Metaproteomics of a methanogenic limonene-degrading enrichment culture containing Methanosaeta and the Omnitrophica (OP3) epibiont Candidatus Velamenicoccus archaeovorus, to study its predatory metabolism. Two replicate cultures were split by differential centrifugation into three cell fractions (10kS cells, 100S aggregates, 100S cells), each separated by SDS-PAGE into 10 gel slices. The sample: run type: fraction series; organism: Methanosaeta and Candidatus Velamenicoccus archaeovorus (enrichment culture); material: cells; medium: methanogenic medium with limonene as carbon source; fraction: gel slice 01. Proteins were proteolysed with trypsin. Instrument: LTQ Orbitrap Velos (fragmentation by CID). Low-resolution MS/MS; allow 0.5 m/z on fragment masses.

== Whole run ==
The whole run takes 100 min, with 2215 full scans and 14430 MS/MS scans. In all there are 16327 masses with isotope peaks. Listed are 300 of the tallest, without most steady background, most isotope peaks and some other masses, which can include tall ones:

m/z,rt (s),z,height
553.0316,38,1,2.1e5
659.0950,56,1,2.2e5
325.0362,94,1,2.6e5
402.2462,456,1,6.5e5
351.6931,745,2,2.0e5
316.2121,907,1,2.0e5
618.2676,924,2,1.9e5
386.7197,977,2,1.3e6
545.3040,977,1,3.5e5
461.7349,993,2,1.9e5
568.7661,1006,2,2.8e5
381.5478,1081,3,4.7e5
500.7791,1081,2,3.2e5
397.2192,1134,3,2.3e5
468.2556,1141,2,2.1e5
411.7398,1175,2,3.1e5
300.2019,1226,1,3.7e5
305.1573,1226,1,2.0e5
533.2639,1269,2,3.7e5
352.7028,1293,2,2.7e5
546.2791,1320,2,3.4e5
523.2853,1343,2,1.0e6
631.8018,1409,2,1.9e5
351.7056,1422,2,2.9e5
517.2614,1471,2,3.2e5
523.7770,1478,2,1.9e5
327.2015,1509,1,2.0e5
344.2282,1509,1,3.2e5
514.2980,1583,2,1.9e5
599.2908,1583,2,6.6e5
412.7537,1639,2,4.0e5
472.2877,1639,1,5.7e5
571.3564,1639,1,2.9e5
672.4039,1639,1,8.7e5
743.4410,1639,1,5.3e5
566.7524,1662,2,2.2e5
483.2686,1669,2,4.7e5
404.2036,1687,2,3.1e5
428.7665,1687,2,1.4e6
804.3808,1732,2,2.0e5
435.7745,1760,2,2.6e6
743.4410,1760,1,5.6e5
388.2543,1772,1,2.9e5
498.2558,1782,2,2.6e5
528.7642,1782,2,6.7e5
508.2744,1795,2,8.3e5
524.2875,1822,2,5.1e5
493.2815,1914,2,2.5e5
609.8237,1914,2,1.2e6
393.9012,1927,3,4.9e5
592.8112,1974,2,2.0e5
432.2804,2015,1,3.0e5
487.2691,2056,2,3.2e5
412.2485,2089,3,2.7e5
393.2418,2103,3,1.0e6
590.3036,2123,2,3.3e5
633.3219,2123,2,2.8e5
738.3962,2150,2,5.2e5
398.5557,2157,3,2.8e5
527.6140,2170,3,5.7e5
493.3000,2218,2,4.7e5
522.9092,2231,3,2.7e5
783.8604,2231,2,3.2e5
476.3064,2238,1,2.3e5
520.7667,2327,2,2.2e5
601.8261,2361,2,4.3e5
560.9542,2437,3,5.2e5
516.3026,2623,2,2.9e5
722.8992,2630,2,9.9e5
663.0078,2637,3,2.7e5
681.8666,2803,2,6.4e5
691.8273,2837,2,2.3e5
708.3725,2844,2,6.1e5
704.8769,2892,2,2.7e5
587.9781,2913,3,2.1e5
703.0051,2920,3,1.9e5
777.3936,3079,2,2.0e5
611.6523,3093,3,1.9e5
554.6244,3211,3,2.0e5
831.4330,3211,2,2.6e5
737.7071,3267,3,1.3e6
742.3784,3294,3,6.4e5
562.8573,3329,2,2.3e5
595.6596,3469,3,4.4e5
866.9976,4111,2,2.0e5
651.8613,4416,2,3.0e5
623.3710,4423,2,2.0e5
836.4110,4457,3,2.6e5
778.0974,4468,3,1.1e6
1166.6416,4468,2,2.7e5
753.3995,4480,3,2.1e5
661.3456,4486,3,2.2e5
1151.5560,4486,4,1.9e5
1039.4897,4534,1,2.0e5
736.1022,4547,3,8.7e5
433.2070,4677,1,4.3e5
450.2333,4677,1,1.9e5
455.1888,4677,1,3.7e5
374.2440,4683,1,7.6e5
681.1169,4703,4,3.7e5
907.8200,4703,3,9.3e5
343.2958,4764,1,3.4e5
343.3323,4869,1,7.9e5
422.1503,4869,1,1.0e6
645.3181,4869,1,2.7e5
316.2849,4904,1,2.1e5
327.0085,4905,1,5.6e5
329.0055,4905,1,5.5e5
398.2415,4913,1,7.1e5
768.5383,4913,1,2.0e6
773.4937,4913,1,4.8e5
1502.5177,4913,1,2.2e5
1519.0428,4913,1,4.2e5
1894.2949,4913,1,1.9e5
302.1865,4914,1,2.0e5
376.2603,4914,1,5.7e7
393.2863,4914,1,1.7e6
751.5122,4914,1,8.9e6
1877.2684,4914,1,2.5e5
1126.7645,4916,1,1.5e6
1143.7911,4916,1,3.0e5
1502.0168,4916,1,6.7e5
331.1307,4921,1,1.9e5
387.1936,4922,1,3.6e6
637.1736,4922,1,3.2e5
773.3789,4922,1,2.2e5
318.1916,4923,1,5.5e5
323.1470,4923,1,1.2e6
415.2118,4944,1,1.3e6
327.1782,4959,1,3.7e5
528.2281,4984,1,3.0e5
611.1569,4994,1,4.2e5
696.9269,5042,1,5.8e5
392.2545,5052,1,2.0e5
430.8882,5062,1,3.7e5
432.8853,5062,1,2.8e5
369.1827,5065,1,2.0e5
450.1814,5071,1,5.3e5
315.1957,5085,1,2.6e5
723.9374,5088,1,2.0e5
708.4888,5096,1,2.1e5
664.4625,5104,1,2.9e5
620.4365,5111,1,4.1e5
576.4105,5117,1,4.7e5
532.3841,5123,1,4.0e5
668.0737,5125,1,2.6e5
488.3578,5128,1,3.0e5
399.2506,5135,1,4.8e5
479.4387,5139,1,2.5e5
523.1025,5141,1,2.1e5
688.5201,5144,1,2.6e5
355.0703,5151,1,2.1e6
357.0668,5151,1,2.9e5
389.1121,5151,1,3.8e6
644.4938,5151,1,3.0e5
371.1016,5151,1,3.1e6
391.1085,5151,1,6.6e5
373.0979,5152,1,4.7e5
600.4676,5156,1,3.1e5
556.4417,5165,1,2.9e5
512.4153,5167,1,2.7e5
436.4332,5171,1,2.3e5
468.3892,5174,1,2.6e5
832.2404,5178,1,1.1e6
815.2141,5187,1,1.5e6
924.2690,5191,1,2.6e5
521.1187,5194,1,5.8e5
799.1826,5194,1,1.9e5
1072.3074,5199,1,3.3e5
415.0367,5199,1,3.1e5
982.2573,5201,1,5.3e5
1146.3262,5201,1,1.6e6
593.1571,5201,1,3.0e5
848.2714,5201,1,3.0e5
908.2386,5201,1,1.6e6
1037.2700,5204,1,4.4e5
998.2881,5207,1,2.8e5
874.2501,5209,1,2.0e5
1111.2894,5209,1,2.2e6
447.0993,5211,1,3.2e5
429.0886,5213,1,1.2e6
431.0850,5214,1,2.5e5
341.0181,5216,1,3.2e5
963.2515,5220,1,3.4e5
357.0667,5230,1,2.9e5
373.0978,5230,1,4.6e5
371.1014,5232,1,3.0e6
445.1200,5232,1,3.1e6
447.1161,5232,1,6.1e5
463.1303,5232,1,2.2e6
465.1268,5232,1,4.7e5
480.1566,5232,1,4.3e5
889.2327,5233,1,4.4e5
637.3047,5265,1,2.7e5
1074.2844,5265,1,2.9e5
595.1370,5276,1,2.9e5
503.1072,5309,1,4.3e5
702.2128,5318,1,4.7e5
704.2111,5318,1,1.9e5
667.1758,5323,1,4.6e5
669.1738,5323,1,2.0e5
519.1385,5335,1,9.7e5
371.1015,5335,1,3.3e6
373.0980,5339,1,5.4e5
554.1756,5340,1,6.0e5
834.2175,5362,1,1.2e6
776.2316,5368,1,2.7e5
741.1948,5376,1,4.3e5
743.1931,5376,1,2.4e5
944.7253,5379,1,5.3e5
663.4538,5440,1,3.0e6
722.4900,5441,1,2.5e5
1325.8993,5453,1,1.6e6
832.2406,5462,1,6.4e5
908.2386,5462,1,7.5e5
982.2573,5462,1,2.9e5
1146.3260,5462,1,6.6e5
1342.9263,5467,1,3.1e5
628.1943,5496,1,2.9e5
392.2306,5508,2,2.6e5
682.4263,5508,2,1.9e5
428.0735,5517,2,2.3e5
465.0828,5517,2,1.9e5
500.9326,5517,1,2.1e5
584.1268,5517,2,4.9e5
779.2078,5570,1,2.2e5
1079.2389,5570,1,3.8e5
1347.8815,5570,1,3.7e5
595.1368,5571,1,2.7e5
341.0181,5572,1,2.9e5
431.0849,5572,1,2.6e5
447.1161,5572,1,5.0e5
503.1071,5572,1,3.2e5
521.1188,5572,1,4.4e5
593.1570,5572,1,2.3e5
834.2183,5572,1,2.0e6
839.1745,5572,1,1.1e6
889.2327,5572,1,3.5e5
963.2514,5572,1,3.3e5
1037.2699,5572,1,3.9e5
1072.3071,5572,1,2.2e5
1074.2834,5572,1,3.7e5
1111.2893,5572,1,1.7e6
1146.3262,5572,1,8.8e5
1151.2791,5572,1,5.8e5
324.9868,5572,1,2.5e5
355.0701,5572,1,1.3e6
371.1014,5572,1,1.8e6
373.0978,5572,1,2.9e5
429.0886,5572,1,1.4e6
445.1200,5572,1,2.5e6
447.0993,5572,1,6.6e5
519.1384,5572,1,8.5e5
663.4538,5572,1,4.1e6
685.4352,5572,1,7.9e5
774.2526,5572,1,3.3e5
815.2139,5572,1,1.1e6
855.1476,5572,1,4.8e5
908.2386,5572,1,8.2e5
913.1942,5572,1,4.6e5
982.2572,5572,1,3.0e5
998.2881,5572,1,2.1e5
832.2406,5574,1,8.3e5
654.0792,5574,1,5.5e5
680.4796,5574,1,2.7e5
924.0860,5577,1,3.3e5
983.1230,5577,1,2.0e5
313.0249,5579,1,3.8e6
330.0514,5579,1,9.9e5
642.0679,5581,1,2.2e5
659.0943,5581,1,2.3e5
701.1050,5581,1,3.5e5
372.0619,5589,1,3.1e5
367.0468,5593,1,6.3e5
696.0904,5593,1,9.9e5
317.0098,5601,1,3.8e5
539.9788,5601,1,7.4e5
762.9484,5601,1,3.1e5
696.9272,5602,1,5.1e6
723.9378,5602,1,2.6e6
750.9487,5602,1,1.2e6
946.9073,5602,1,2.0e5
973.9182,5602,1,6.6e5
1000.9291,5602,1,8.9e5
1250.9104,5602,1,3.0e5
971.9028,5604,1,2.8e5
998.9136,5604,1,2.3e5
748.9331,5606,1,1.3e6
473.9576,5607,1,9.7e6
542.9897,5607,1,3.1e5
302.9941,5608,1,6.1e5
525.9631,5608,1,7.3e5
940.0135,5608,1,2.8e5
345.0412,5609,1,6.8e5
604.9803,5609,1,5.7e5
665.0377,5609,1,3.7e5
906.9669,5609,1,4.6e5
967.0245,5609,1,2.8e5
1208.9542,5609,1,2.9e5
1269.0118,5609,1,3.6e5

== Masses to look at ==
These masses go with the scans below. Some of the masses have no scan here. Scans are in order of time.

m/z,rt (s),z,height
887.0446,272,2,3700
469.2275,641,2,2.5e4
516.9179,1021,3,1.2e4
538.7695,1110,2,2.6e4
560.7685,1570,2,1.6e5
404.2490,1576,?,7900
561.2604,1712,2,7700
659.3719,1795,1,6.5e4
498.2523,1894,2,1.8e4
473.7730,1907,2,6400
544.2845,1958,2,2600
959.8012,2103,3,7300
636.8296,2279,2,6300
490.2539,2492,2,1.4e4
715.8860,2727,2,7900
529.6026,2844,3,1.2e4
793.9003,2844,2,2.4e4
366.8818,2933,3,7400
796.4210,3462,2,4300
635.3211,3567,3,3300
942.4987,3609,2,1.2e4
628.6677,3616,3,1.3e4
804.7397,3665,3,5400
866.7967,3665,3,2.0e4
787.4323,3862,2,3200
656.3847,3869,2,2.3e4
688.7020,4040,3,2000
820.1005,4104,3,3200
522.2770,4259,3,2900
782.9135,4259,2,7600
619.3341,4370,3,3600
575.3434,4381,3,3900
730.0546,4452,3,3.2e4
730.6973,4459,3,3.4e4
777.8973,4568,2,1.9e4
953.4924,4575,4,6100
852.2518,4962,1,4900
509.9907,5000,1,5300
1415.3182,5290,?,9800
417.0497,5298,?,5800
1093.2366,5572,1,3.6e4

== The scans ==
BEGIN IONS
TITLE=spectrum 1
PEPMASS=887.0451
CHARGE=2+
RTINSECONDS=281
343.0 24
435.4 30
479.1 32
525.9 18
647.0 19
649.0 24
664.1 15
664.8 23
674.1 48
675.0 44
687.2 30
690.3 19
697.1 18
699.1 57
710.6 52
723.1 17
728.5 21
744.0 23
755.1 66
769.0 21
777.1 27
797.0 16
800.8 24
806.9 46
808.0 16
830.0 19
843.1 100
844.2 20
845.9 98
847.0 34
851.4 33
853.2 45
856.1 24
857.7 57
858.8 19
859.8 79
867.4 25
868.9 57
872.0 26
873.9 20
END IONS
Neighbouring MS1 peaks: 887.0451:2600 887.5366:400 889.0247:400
Peaks accounted for: no ion series assigned
Interpretation: no reliable match

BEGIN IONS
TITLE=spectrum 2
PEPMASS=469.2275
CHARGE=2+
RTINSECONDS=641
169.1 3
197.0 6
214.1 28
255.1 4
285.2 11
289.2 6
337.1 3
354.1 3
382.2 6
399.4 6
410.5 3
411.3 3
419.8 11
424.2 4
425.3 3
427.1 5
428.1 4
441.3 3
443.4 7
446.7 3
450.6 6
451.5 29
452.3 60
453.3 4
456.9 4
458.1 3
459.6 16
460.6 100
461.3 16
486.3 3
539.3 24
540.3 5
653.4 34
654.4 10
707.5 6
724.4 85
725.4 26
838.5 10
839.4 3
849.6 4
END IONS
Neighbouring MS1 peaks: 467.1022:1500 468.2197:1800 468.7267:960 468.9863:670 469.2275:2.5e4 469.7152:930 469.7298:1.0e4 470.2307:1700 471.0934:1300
Peaks accounted for: 289.2 [y2], 452.3 [y3], 539.3 [y4], 653.4 [y5], 724.4 [y6], 838.5 [y7], 419.8 [y7++], 214.1 [b2], 285.2 [b3], 399.4 [b4], 486.3 [b5], 382.2 [b4-NH3], 460.6 [precursor-H2O++], 453.3 [y3 isotope], 540.3 [y4 isotope], 654.4 [y5 isotope], 725.4 [y6 isotope], 839.4 [y7 isotope]
Interpretation: VNANSYNR (prob. 99%)

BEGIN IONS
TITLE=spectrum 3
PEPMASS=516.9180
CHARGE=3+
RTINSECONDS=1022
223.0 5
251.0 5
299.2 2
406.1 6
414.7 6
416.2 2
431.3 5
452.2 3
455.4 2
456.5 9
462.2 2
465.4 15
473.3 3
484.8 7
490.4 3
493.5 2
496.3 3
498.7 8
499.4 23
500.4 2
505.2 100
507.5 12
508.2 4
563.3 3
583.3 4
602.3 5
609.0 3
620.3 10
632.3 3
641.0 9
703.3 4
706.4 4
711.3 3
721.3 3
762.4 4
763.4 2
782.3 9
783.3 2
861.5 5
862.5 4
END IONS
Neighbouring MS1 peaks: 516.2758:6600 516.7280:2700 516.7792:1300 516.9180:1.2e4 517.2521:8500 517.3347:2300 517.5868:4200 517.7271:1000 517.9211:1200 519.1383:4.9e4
Peaks accounted for: 462.2 [y4], 563.3 [y5], 620.3 [y6], 721.3 [y7], 251.0 [b2], 414.7 [b7++], 465.4 [b8++], 609.0 [b11++], 602.3 [y6-H2O], 641.0 [y12-H2O++], 456.5 [b8-H2O++]
Interpretation: IHSTFNQTGTETGR (prob. 90%)

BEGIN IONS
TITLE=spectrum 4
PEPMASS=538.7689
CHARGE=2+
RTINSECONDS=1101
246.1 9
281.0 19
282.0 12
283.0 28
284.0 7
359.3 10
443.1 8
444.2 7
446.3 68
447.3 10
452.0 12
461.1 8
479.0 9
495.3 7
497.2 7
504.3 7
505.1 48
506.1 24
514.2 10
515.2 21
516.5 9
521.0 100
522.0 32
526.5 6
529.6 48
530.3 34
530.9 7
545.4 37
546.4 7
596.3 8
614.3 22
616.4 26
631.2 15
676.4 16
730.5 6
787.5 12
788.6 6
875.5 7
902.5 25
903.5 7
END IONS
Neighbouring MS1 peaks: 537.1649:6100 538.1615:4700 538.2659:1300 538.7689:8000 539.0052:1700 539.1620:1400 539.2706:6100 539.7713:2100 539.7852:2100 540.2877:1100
Peaks accounted for: 246.1 [y2], 359.3 [y3], 446.3 [y4], 545.4 [y5], 616.4 [y6], 730.5 [y7], 787.5 [y8], 452.0 [y9++], 495.3 [y10++], 461.1 [b5], 631.2 [b7], 514.2 [b6-H2O], 515.2 [b6-NH3], 614.3 [b7-NH3], 504.3 [a6], 902.5 [y9 or b10], 529.6 [precursor-H2O++], 447.3 [y4 isotope], 546.4 [y5 isotope], 788.6 [y8 isotope]
Interpretation: SSDGNAVSIAR (prob. 99%)

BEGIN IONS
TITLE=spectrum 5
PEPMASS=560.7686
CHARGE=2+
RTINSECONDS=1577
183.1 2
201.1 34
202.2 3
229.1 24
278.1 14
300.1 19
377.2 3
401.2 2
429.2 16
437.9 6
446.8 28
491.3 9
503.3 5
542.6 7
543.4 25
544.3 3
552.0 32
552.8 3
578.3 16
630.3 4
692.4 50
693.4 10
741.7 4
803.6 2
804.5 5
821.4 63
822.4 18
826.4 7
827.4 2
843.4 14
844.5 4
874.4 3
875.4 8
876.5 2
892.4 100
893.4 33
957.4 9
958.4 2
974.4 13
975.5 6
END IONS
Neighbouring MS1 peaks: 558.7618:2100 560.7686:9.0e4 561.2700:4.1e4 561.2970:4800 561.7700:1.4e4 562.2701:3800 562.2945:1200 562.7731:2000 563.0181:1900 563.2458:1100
Peaks accounted for: 278.1 [y2], 377.2 [y3], 491.3 [y4], 578.3 [y5], 692.4 [y6], 821.4 [y7], 892.4 [y8], 446.8 [y8++], 503.3 [y9++], 229.1 [b2], 300.1 [b3], 429.2 [b4], 543.4 [b5], 630.3 [b6], 843.4 [b8], 974.4 [b9], 804.5 [y7-NH3], 874.4 [y8-H2O], 875.4 [y8-NH3], 826.4 [b8-NH3], 957.4 [b9-NH3], 201.1 [a2], 401.2 [a4], 552.0 [precursor-H2O++], 544.3 [b5 isotope], 693.4 [y6 isotope], 822.4 [y7 isotope], 827.4 [b8-NH3 isotope], 844.5 [b8 isotope], 876.5 [y8-NH3 isotope], 893.4 [y8 isotope], 958.4 [b9-NH3 isotope], 975.5 [b9 isotope]
Interpretation: DLAENSNVMK (prob. 99%)

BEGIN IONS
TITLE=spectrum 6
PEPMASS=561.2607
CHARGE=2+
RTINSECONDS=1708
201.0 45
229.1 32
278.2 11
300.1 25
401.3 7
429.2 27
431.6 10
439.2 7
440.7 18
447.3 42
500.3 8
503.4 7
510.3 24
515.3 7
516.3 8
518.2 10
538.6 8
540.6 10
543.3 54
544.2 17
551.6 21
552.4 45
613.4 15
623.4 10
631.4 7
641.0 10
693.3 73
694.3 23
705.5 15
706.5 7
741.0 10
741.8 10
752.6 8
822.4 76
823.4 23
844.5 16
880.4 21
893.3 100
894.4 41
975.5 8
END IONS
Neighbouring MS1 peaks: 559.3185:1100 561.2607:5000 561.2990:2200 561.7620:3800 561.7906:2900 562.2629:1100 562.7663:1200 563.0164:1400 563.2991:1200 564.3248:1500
Relative to scan 5, the neutral mass is about 0.98 Da heavier. Recurring here: that scan's b2, b3, b4, y2 and y8++.
Peaks accounted for: 278.2 [y2], 693.3 [y6], 822.4 [y7], 893.3 [y8], 447.3 [y8++], 229.1 [b2], 300.1 [b3], 429.2 [b4], 544.2 [b5], 631.4 [b6], 844.5 [b8], 975.5 [b9], 201.0 [a2], 401.3 [a4], 552.4 [precursor-H2O++], 694.3 [y6 isotope], 823.4 [y7 isotope], 894.4 [y8 isotope]
Interpretation: DLAEN[Deamidated]SNVMK (prob. 80%); or DLAENSN[Deamidated]VMK (prob. 15%)
These differ only in where the modification sits.

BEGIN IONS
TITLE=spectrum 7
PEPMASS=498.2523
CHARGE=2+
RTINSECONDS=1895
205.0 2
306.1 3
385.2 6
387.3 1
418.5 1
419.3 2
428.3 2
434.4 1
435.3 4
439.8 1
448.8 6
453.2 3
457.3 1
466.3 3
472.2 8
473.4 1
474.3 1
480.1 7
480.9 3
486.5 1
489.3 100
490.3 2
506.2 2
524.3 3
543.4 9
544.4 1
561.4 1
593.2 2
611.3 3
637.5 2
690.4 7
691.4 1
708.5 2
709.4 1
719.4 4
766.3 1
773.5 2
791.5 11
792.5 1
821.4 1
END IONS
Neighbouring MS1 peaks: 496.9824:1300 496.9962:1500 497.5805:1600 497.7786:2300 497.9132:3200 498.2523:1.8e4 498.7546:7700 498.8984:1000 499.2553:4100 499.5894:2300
Peaks accounted for: 385.2 [y3], 472.2 [y4], 543.4 [y5], 791.5 [y7], 205.0 [b2], 306.1 [b3], 453.2 [b4], 524.3 [b5], 611.3 [b6], 708.5 [b7], 773.5 [y7-H2O], 435.3 [b4-H2O], 506.2 [b5-H2O], 489.3 [precursor-H2O++], 473.4 [y4 isotope], 544.4 [y5 isotope], 709.4 [b7 isotope], 792.5 [y7 isotope]
Interpretation: GM[Oxidation]TFASPLR (prob. 99%)

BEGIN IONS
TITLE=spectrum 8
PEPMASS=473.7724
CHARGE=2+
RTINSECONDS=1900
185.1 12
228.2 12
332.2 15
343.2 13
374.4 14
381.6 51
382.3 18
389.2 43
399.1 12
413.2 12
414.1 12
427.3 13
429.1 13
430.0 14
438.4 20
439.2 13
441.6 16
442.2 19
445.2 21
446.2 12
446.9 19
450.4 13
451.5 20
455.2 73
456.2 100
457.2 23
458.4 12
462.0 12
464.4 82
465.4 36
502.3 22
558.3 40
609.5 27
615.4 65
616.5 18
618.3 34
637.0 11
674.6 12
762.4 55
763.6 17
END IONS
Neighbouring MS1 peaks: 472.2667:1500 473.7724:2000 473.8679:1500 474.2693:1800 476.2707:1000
Peaks accounted for: 389.2 [y3], 502.3 [y4], 615.4 [y5], 762.4 [y6], 381.6 [y6++], 438.4 [y7++], 185.1 [b2], 332.2 [b3], 445.2 [b4], 558.3 [b5], 427.3 [b4-H2O], 616.5 [y5 isotope], 763.6 [y6 isotope]
Interpretation: ALM[Oxidation]LLNQK (prob. 99%)

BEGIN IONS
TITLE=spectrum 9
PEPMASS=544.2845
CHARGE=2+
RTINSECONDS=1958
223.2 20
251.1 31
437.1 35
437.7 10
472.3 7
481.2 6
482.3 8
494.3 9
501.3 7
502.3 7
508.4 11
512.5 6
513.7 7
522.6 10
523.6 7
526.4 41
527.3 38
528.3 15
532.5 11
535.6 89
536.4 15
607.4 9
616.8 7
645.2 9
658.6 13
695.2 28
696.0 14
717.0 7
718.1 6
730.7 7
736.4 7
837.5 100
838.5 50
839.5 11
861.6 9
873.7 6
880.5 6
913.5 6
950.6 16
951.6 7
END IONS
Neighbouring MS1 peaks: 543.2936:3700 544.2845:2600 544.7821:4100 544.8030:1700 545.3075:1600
Peaks accounted for: no ion series assigned
Interpretation: no peptide assigned

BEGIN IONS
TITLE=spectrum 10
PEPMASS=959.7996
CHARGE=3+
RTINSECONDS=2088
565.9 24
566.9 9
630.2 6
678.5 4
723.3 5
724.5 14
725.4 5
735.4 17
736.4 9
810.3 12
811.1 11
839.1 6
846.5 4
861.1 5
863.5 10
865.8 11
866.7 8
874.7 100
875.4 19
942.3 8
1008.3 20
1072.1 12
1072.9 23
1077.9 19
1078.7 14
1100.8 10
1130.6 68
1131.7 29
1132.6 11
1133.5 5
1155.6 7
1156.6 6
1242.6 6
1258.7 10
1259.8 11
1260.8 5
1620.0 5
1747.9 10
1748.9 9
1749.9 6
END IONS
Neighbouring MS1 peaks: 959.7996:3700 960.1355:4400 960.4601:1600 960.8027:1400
Peaks accounted for: 678.5 [y6], 735.4 [y7], 863.5 [y8], 1130.6 [y11], 565.9 [y11++], 1258.7 [y13], 723.3 [y15++], 1077.9 [y23++], 724.5 [b7], 1259.8 [b13], 1620.0 [b17], 839.1 [b18++], 1747.9 [b19], 874.7 [b19++], 1008.3 [b22++], 1072.1 [b23++], 1100.8 [b24++], 846.5 [y8-NH3], 865.8 [b19-H2O++], 810.3 [b17++ or y17++], 725.4 [b7 isotope], 736.4 [y7 isotope], 1131.7 [y11 isotope], 1260.8 [b13 isotope], 1748.9 [b19 isotope]
Interpretation: RGPVGEQPPGGQVSSGEGAPGLQGPEGGYR (prob. 90%)

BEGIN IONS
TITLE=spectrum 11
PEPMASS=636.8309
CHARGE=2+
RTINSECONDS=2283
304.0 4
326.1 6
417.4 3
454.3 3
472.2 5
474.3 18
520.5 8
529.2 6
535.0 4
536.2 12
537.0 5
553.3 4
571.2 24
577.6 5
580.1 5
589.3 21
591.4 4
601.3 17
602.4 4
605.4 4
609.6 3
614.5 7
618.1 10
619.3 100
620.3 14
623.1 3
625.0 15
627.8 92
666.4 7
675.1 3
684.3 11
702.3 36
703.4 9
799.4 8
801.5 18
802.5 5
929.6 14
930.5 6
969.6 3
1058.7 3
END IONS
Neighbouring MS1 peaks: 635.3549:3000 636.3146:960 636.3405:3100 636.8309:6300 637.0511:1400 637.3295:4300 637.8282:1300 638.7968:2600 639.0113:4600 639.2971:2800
Peaks accounted for: 304.0 [y2], 417.4 [y3], 474.3 [y4], 589.3 [y5], 702.3 [y6], 801.5 [y7], 929.6 [y8], 472.2 [b5], 684.3 [b7], 799.4 [b8], 969.6 [b10], 326.1 [b4-H2O], 454.3 [b5-H2O], 553.3 [b6-H2O], 666.4 [b7-H2O], 627.8 [precursor-H2O++], 703.4 [y6 isotope], 802.5 [y7 isotope], 930.5 [y8 isotope]
Interpretation: GGTQQVLDGLER (prob. 99%)

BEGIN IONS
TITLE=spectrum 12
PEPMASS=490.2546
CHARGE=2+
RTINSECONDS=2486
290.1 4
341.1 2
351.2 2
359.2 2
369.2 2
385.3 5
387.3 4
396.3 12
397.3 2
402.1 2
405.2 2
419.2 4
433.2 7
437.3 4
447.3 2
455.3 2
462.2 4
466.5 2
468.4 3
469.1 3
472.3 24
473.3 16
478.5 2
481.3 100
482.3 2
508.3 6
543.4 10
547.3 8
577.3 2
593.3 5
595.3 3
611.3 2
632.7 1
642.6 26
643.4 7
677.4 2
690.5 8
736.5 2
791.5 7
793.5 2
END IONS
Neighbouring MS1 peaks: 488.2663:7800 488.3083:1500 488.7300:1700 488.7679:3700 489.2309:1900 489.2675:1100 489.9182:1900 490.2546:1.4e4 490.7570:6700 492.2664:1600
Relative to scan 7, this peptide measures about 16.00 Da lighter. Shared peaks include scan 7's y3, y4, y5 and y7. Shifted by that mass: that scan's b3 to 290.1, b4 to 437.3, b5 to 508.3, b6 to 595.3.
Peaks accounted for: 385.3 [y3], 472.3 [y4], 543.4 [y5], 690.5 [y6], 791.5 [y7], 396.3 [y7++], 290.1 [b3], 437.3 [b4], 508.3 [b5], 595.3 [b6], 455.3 [y4-NH3], 419.2 [b4-H2O], 481.3 [precursor-H2O++]
Interpretation: GMTFASPLR (prob. 99%)

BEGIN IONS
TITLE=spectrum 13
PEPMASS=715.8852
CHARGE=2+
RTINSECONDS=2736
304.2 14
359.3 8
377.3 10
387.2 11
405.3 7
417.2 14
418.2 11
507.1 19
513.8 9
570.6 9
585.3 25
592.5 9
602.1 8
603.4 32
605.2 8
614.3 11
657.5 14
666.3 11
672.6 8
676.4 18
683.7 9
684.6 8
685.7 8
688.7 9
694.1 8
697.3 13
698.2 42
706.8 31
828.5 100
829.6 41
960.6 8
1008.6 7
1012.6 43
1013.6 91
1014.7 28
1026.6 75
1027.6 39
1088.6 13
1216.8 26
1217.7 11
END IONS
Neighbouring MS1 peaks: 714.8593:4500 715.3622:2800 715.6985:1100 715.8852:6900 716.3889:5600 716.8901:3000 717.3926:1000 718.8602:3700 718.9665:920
Peaks accounted for: 828.5 [y7], 1026.6 [y9], 513.8 [y9++], 570.6 [y10++], 405.3 [b4], 603.4 [b6], 960.6 [b9], 1088.6 [b10], 1216.8 [b11], 657.5 [b12++], 1008.6 [y9-H2O], 387.2 [b4-H2O], 585.3 [b6-H2O], 377.3 [a4], 706.8 [precursor-H2O++], 829.6 [y7 isotope], 1027.6 [y9 isotope], 1217.7 [b11 isotope]
Interpretation: FGSLPTPPYQKPV (prob. 99%)

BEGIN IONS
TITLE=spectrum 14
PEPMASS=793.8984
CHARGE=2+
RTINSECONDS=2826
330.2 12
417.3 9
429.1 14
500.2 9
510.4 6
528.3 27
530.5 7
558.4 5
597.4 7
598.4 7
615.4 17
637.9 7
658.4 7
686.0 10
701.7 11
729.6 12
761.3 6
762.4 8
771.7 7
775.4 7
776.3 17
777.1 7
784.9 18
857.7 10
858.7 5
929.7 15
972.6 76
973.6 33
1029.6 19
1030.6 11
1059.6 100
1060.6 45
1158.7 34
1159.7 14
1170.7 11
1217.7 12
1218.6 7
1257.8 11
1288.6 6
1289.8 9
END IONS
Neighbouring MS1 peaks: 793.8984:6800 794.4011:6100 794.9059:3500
Peaks accounted for: 417.3 [y3], 972.6 [y8], 1059.6 [y9], 530.5 [y9++], 1158.7 [y10], 1257.8 [y11], 686.0 [y12++], 330.2 [b3], 528.3 [b5], 615.4 [b6], 1170.7 [b11], 510.4 [b5-H2O], 597.4 [b6-H2O], 598.4 [b6-NH3], 784.9 [precursor-H2O++], 973.6 [y8 isotope], 1060.6 [y9 isotope], 1159.7 [y10 isotope]
Interpretation: SEIVVSPEDDVELR (prob. 90%)

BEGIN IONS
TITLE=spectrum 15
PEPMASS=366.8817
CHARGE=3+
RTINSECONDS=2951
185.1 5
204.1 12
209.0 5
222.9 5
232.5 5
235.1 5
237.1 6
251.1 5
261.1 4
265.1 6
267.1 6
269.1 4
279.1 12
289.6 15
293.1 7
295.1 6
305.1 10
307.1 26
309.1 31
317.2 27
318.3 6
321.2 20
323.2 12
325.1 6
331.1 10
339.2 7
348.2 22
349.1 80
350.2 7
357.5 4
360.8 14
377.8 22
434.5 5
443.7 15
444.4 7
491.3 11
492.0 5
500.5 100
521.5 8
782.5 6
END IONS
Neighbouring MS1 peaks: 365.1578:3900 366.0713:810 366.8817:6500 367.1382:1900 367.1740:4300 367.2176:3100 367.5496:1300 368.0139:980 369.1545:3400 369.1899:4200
Peaks accounted for: 204.1 [y2], 317.2 [y3], 521.5 [y5], 261.1 [y5++], 443.7 [y8++], 500.5 [y9++], 289.6 [b5++], 782.5 [b7], 491.3 [y9-H2O++], 309.1 [b6-H2O++], 185.1 [a2], 360.8 [precursor-H2O+++]
Interpretation: VIHLDGFLGK (prob. 99%)

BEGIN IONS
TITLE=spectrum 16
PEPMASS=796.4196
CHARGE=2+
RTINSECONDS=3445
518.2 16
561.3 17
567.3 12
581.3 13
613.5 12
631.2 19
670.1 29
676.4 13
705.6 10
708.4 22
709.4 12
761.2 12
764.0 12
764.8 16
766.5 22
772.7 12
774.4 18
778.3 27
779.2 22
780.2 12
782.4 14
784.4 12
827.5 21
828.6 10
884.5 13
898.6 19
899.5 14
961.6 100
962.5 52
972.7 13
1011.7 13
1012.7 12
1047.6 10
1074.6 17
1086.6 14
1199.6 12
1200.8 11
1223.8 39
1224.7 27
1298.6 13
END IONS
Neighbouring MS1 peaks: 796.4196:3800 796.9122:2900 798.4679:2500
Peaks accounted for: 827.5 [y7], 898.6 [y8], 1011.7 [y9], 1223.8 [y11], 581.3 [b5], 1086.6 [b10], 1199.6 [b11], 1298.6 [b12], 676.4 [b6-H2O or y12++], 828.6 [y7 isotope], 1224.7 [y11 isotope]
Interpretation: [Gln->pyro-Glu]-QEKPDLAYSAIVFK (prob. 99%)

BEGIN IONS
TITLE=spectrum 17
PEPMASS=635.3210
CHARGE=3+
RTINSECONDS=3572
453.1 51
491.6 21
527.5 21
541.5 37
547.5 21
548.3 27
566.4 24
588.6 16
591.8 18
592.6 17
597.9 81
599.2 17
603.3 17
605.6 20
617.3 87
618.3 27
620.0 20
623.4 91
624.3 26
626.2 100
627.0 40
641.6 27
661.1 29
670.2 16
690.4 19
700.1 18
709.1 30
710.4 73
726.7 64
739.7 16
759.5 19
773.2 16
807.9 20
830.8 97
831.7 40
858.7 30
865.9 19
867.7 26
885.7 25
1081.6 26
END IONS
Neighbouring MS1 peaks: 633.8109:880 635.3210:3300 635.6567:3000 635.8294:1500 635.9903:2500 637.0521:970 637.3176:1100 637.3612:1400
Peaks accounted for: 453.1 [y3], 566.4 [y4], 623.4 [y5], 710.4 [y6], 603.3 [y11++], 867.7 [y15++], 1081.6 [b10], 541.5 [b10++], 597.9 [b11++], 641.6 [b12++], 670.2 [b13++], 726.7 [b14++], 807.9 [b15++], 548.3 [y4-H2O], 661.1 [b13-H2O++], 624.3 [y5 isotope]
Interpretation: AVDYIHDAPVLSGIYDR (prob. 99%)

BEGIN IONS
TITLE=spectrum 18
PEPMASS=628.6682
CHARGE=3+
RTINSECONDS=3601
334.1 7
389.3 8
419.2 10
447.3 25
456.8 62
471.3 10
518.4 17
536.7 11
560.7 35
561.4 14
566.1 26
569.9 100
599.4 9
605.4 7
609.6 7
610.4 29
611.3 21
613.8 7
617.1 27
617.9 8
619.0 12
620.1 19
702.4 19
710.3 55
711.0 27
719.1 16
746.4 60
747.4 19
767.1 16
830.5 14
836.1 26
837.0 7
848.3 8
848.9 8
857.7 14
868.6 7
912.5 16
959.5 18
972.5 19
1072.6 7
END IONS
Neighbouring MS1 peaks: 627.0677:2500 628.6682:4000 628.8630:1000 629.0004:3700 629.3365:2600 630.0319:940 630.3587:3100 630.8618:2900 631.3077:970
Peaks accounted for: 471.3 [y4], 599.4 [y5], 912.5 [y8], 456.8 [y8++], 569.9 [y10++], 857.7 [y14++], 334.1 [b3], 447.3 [b4], 746.4 [b6], 972.5 [b8], 560.7 [y10-H2O++], 710.3 [y12-H2O++], 767.1 [y13-H2O++], 419.2 [a4], 605.4 [a5], 747.4 [b6 isotope]
Interpretation: VAYIWIPEPTDQPVQK (prob. 90%)

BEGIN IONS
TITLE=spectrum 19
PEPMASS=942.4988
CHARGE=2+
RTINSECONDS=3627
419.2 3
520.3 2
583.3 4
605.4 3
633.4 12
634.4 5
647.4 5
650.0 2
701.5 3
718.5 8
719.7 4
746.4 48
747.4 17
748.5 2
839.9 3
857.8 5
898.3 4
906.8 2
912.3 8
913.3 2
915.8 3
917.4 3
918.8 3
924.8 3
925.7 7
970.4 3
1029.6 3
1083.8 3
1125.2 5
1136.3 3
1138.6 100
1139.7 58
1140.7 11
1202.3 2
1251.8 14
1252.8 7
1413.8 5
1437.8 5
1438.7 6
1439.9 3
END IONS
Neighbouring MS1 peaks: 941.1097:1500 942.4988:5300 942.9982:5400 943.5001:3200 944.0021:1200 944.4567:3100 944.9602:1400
Peaks accounted for: 1138.6 [y10], 1251.8 [y11], 1437.8 [y12], 633.4 [b5], 746.4 [b6], 1413.8 [b12], 419.2 [a4], 605.4 [a5], 718.5 [a6], 634.4 [b5 isotope], 747.4 [b6 isotope], 1139.7 [y10 isotope], 1252.8 [y11 isotope]
Interpretation: VAYIWIPEPTDQPVQK (prob. 90%)

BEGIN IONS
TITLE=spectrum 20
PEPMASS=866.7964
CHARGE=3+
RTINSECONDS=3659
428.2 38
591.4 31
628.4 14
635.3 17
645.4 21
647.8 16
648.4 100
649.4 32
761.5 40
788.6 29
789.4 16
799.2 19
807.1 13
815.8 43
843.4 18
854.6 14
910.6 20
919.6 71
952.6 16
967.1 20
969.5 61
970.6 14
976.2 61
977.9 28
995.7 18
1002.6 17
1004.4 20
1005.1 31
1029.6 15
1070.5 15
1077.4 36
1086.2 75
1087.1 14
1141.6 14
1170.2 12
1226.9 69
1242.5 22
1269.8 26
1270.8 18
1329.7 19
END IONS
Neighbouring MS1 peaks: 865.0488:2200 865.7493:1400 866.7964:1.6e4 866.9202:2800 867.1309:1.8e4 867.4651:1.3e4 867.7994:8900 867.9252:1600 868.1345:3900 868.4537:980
Peaks accounted for: 428.2 [y4], 591.4 [y5], 648.4 [y6], 761.5 [y7], 1002.6 [y9], 1269.8 [y12], 635.3 [y12++], 815.8 [y16++], 977.9 [y19++], 645.4 [b6], 969.5 [b9], 1070.5 [b10], 1141.6 [b11], 1329.7 [b13], 799.2 [b16++], 919.6 [b18++], 976.2 [b19++], 1004.4 [b20++], 1086.2 [b21++], 1170.2 [b23++], 1226.9 [b24++], 628.4 [b6-NH3], 910.6 [b18-H2O++], 967.1 [b19-H2O++], 995.7 [b20-H2O++], 649.4 [y6 isotope], 970.6 [b9 isotope], 1270.8 [y12 isotope]
Interpretation: ITDNSNPQVTATSPAVQILGYPAIK (prob. 90%)

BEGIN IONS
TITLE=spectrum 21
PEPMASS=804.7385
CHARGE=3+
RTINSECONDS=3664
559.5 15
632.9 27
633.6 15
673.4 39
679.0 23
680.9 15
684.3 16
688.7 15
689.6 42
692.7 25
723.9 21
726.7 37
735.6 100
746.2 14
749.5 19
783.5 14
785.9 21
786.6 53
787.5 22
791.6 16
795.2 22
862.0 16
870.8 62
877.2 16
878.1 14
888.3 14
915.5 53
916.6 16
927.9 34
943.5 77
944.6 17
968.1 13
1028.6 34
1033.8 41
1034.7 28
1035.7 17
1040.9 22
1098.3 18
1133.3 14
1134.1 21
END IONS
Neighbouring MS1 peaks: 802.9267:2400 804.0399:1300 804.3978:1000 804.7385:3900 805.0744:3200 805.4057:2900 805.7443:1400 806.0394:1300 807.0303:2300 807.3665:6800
Peaks accounted for: 559.5 [y5], 673.4 [y6], 786.6 [y7], 915.5 [y8], 749.5 [b13++], 870.8 [b15++], 927.9 [b16++], 1098.3 [b19++], 1028.6 [y9 or b9], 787.5 [y7 isotope], 916.6 [y8 isotope]
Interpretation: SWSLEKEAPIGWIEINPEDAK (prob. 90%)

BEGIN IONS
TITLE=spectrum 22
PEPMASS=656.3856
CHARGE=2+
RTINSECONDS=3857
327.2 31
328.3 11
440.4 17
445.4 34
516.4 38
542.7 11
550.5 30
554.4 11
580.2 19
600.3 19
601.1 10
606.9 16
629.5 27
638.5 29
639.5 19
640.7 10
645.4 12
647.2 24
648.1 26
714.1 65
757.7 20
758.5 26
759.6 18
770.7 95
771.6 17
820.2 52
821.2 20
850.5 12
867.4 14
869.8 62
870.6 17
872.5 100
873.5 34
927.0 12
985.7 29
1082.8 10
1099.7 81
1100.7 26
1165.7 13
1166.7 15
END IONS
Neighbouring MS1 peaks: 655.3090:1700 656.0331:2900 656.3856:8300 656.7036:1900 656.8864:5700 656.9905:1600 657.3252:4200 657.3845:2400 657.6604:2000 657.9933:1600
Peaks accounted for: 445.4 [y4], 516.4 [y5], 629.5 [y6], 758.5 [y7], 872.5 [y8], 985.7 [y9], 1099.7 [y10], 550.5 [y10++], 606.9 [y11++], 327.2 [b3], 440.4 [b4], 554.4 [b5], 867.4 [b8], 1165.7 [b11], 850.5 [b8-NH3], 873.5 [y8 isotope], 1100.7 [y10 isotope]
Interpretation: VLNINELANALK (prob. 99%)

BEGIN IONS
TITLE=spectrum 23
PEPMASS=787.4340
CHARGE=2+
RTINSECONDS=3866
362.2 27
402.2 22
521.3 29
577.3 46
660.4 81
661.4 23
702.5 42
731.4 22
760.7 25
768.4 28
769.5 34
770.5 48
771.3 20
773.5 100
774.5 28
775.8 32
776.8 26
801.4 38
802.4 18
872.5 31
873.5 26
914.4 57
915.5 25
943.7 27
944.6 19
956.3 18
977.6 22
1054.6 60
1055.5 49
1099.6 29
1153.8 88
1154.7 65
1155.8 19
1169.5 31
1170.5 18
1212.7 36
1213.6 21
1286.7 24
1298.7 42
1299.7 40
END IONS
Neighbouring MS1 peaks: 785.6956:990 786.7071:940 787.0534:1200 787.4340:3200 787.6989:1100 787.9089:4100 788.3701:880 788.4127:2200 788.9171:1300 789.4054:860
Peaks accounted for: 362.2 [y3], 660.4 [y6], 773.5 [y7], 872.5 [y8], 943.7 [y9], 1153.8 [y11], 577.3 [y11++], 702.5 [b7], 801.4 [b8], 914.4 [b9], 1099.6 [b11], 1212.7 [b12], 661.4 [y6 isotope], 774.5 [y7 isotope], 802.4 [b8 isotope], 915.5 [b9 isotope], 944.6 [y9 isotope], 1154.7 [y11 isotope], 1213.6 [b12 isotope]
Interpretation: GAEYPLAVLGQISQK (prob. 99%)

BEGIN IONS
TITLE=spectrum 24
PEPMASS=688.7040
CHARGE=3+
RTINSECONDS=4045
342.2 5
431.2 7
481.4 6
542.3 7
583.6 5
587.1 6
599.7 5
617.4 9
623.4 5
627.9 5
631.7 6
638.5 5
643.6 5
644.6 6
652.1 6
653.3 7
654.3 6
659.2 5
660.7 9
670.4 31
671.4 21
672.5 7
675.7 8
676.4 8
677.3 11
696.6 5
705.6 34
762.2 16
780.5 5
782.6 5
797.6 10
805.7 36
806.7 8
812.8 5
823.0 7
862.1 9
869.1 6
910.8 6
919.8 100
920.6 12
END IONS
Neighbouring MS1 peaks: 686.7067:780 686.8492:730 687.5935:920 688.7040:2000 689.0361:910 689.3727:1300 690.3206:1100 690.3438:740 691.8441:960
Peaks accounted for: 705.6 [y13++], 762.2 [y14++], 805.7 [y15++], 862.1 [y16++], 919.8 [y17++], 342.2 [b3], 542.3 [b5]
Interpretation: IIDLSLPIDDTLAETHAAR (prob. 90%)

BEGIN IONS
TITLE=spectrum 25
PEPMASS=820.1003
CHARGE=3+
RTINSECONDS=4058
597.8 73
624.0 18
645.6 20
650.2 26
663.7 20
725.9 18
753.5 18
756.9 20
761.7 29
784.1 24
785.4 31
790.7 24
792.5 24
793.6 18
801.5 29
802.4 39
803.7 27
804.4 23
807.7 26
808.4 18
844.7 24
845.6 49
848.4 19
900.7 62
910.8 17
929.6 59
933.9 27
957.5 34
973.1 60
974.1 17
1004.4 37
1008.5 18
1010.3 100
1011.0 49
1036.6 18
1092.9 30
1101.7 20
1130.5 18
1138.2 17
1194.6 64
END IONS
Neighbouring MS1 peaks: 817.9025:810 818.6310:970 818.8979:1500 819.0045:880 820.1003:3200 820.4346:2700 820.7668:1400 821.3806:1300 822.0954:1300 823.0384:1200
Peaks accounted for: 1194.6 [y11], 597.8 [y11++], 929.6 [y18++], 973.1 [y19++], 1008.5 [y20++], 1092.9 [b22++], 804.4 [y8-NH3], 624.0 [b13-H2O++], 1036.6 [a11]
Interpretation: SILEASPLPVGTVPIYEAAM[Oxidation]GAQK (prob. 60%)

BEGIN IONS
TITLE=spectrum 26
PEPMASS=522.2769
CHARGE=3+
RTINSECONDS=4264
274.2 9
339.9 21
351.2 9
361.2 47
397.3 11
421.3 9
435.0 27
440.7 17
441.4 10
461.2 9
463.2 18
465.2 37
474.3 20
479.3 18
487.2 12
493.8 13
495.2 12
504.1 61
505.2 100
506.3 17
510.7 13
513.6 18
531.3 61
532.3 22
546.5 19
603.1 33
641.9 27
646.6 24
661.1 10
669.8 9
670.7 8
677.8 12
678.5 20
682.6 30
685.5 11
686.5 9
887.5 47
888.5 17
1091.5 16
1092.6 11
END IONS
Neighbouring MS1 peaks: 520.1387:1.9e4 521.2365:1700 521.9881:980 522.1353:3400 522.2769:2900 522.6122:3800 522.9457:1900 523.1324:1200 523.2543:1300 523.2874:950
Peaks accounted for: 274.2 [y2], 361.2 [y3], 474.3 [y4], 531.3 [y5], 339.9 [y6++], 397.3 [y7++], 440.7 [y8++], 669.8 [y12++], 685.5 [b6], 887.5 [b8], 1091.5 [b10], 546.5 [b10++], 603.1 [b11++], 646.6 [b12++], 532.3 [y5 isotope], 888.5 [b8 isotope], 1092.6 [b10 isotope]
Interpretation: ILEDTLSDFGLSVR (prob. 99%)

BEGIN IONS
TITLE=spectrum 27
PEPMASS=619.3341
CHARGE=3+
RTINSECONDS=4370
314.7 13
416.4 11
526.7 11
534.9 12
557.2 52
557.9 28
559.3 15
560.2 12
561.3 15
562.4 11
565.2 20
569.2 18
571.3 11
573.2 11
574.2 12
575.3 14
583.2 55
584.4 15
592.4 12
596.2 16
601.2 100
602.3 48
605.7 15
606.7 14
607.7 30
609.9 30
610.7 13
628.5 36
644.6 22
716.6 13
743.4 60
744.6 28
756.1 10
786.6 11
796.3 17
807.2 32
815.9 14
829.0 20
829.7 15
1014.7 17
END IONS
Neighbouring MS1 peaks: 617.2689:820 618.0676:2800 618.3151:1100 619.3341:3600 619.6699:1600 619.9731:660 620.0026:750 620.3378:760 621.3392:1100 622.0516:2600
Peaks accounted for: 416.4 [y3], 628.5 [y5], 743.4 [y6], 644.6 [y11++], 815.9 [y14++], 569.2 [b5], 716.6 [b6], 829.7 [b7], 1014.7 [b9], 557.2 [b10++], 744.6 [y6 isotope]
Interpretation: LIDNIFLANVDPDIQR (prob. 99%)

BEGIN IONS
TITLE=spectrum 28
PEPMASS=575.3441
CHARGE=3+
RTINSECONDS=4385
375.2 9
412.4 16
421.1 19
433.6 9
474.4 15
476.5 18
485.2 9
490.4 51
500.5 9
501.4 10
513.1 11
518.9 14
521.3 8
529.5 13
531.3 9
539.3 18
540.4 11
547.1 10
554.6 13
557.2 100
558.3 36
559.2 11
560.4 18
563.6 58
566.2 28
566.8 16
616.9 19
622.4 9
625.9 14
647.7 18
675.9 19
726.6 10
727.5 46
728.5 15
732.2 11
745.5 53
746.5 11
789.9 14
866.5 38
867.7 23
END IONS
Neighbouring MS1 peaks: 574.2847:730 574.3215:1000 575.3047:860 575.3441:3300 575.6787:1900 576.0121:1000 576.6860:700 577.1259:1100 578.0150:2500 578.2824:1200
Peaks accounted for: 375.2 [y3], 474.4 [y4], 745.5 [y7], 412.4 [b4], 622.4 [b6], 866.5 [b8], 490.4 [b9++], 518.9 [b10++], 625.9 [b12++], 675.9 [b13++], 732.2 [b14++], 746.5 [y7 isotope], 867.7 [b8 isotope]
Interpretation: KGLIPLDELGTLVIDK (prob. 99%)

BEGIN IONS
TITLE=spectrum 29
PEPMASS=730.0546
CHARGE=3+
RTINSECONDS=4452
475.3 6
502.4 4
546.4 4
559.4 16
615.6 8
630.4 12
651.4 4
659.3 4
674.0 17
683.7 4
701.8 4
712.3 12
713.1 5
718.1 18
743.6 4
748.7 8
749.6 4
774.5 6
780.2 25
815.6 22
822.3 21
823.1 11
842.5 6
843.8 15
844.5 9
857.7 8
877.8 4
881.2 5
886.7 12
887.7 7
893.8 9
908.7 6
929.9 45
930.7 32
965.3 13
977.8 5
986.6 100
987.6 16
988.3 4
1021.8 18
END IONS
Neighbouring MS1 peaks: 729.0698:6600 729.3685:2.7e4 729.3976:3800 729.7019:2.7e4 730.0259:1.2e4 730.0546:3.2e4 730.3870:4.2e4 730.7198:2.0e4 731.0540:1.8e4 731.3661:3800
Peaks accounted for: 502.4 [y4], 559.4 [y5], 630.4 [y6], 743.6 [y7], 842.5 [y8], 822.3 [y17++], 674.0 [b14++], 780.2 [b16++], 815.6 [b17++], 843.8 [b18++], 908.7 [b19++], 965.3 [b20++], 1021.8 [b21++]
Interpretation: TQDAEVGDGTTTAVVLAGELLK (prob. 90%)

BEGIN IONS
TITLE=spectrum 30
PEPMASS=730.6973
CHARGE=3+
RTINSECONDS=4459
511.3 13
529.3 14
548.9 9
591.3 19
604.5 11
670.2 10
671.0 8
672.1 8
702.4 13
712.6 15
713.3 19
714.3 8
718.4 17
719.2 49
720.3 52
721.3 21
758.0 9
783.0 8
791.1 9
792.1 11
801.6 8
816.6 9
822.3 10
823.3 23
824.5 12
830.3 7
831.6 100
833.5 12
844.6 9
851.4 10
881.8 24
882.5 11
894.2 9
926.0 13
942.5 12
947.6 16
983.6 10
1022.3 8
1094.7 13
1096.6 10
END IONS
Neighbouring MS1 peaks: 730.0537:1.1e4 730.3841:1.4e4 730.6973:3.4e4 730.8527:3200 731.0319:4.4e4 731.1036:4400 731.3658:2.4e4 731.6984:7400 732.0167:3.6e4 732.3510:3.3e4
Peaks accounted for: 591.3 [y5], 720.3 [y6], 833.5 [y7], 947.6 [y8], 1094.7 [y9], 604.5 [y10++], 783.0 [y13++], 831.6 [y14++], 529.3 [b5], 983.6 [b9], 1096.6 [b10], 548.9 [b10++], 702.4 [y6-H2O], 511.3 [b5-H2O], 721.3 [y6 isotope]
Interpretation: VSLQTPGNWLFNIETDEAR (prob. 99%)

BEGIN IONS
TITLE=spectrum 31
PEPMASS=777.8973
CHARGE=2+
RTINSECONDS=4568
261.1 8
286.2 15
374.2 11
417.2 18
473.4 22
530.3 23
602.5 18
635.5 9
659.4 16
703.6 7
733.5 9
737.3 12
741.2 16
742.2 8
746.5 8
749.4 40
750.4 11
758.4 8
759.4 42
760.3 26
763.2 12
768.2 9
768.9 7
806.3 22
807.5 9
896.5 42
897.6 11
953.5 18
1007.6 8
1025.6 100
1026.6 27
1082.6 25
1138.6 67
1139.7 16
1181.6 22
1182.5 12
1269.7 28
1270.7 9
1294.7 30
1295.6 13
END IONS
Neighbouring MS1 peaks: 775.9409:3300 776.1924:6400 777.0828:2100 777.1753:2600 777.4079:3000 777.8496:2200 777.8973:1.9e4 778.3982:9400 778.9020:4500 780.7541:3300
Peaks accounted for: 261.1 [y2], 374.2 [y3], 473.4 [y4], 602.5 [y5], 749.4 [y6], 896.5 [y7], 1025.6 [y8], 1138.6 [y9], 1269.7 [y10], 635.5 [y10++], 286.2 [b3], 417.2 [b4], 530.3 [b5], 659.4 [b6], 806.3 [b7], 953.5 [b8], 1082.6 [b9], 1181.6 [b10], 1294.7 [b11], 1007.6 [y8-H2O], 768.9 [precursor-H2O++], 750.4 [y6 isotope], 807.5 [b7 isotope], 897.6 [y7 isotope], 1026.6 [y8 isotope], 1139.7 [y9 isotope], 1182.5 [b10 isotope], 1270.7 [y10 isotope], 1295.6 [b11 isotope]
Interpretation: DGLMIEFFEVLNK (prob. 99%)

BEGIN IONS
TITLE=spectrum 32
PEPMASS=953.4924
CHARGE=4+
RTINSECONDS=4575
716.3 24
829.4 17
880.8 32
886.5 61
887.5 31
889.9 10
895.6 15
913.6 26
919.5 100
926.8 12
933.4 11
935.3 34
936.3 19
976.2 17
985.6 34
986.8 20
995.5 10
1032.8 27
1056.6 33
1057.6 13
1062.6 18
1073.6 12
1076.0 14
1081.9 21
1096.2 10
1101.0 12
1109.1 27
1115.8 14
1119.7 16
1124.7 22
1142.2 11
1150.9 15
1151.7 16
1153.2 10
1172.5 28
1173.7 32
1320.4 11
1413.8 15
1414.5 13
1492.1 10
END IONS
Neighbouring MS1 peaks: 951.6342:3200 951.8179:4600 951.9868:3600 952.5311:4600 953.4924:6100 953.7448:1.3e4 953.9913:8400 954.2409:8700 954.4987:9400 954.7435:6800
Peaks accounted for: 716.3 [y6], 829.4 [y7], 886.5 [y8], 985.6 [y9], 1056.6 [y10], 1101.0 [y20++], 1320.4 [y24++], 880.8 [y24+++], 913.6 [y25+++], 1096.2 [y30+++], 1119.7 [y31+++], 1073.6 [b11], 1172.5 [b12], 1413.8 [b27++], 1492.1 [b29++], 887.5 [y8 isotope], 986.8 [y9 isotope], 1057.6 [y10 isotope]
Interpretation: GIANVATGFLEVPQTIGQEWKESNNAAVGIFAGFFK (prob. 90%)

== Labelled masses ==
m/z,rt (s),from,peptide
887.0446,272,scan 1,no label
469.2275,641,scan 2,VNANSYNR
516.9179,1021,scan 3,IHSTFNQTGTETGR
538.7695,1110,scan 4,SSDGNAVSIAR
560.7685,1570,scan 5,DLAENSNVMK
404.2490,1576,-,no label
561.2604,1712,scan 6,DLAEN[Deamidated]SNVMK (site uncertain)
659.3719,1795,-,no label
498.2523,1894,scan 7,GM[Oxidation]TFASPLR
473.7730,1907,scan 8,ALM[Oxidation]LLNQK
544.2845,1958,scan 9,no label
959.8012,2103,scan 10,RGPVGEQPPGGQVSSGEGAPGLQGPEGGYR
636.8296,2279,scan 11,GGTQQVLDGLER
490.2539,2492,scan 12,GMTFASPLR
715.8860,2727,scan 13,FGSLPTPPYQKPV
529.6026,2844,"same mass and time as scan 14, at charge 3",SEIVVSPEDDVELR
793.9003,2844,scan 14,SEIVVSPEDDVELR
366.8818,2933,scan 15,VIHLDGFLGK
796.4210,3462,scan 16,[Gln->pyro-Glu]-QEKPDLAYSAIVFK
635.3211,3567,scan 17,AVDYIHDAPVLSGIYDR
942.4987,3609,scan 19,VAYIWIPEPTDQPVQK
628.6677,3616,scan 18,VAYIWIPEPTDQPVQK
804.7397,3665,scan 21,SWSLEKEAPIGWIEINPEDAK
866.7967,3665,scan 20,ITDNSNPQVTATSPAVQILGYPAIK
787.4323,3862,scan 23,GAEYPLAVLGQISQK
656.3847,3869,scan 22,VLNINELANALK
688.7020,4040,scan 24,IIDLSLPIDDTLAETHAAR
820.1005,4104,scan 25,SILEASPLPVGTVPIYEAAM[Oxidation]GAQK (uncertain)
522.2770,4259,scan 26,ILEDTLSDFGLSVR
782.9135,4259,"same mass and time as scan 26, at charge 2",ILEDTLSDFGLSVR
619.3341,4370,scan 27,LIDNIFLANVDPDIQR
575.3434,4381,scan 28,KGLIPLDELGTLVIDK
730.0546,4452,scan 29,TQDAEVGDGTTTAVVLAGELLK
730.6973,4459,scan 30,VSLQTPGNWLFNIETDEAR
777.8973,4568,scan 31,DGLMIEFFEVLNK
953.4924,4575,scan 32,GIANVATGFLEVPQTIGQEWKESNNAAVGIFAGFFK
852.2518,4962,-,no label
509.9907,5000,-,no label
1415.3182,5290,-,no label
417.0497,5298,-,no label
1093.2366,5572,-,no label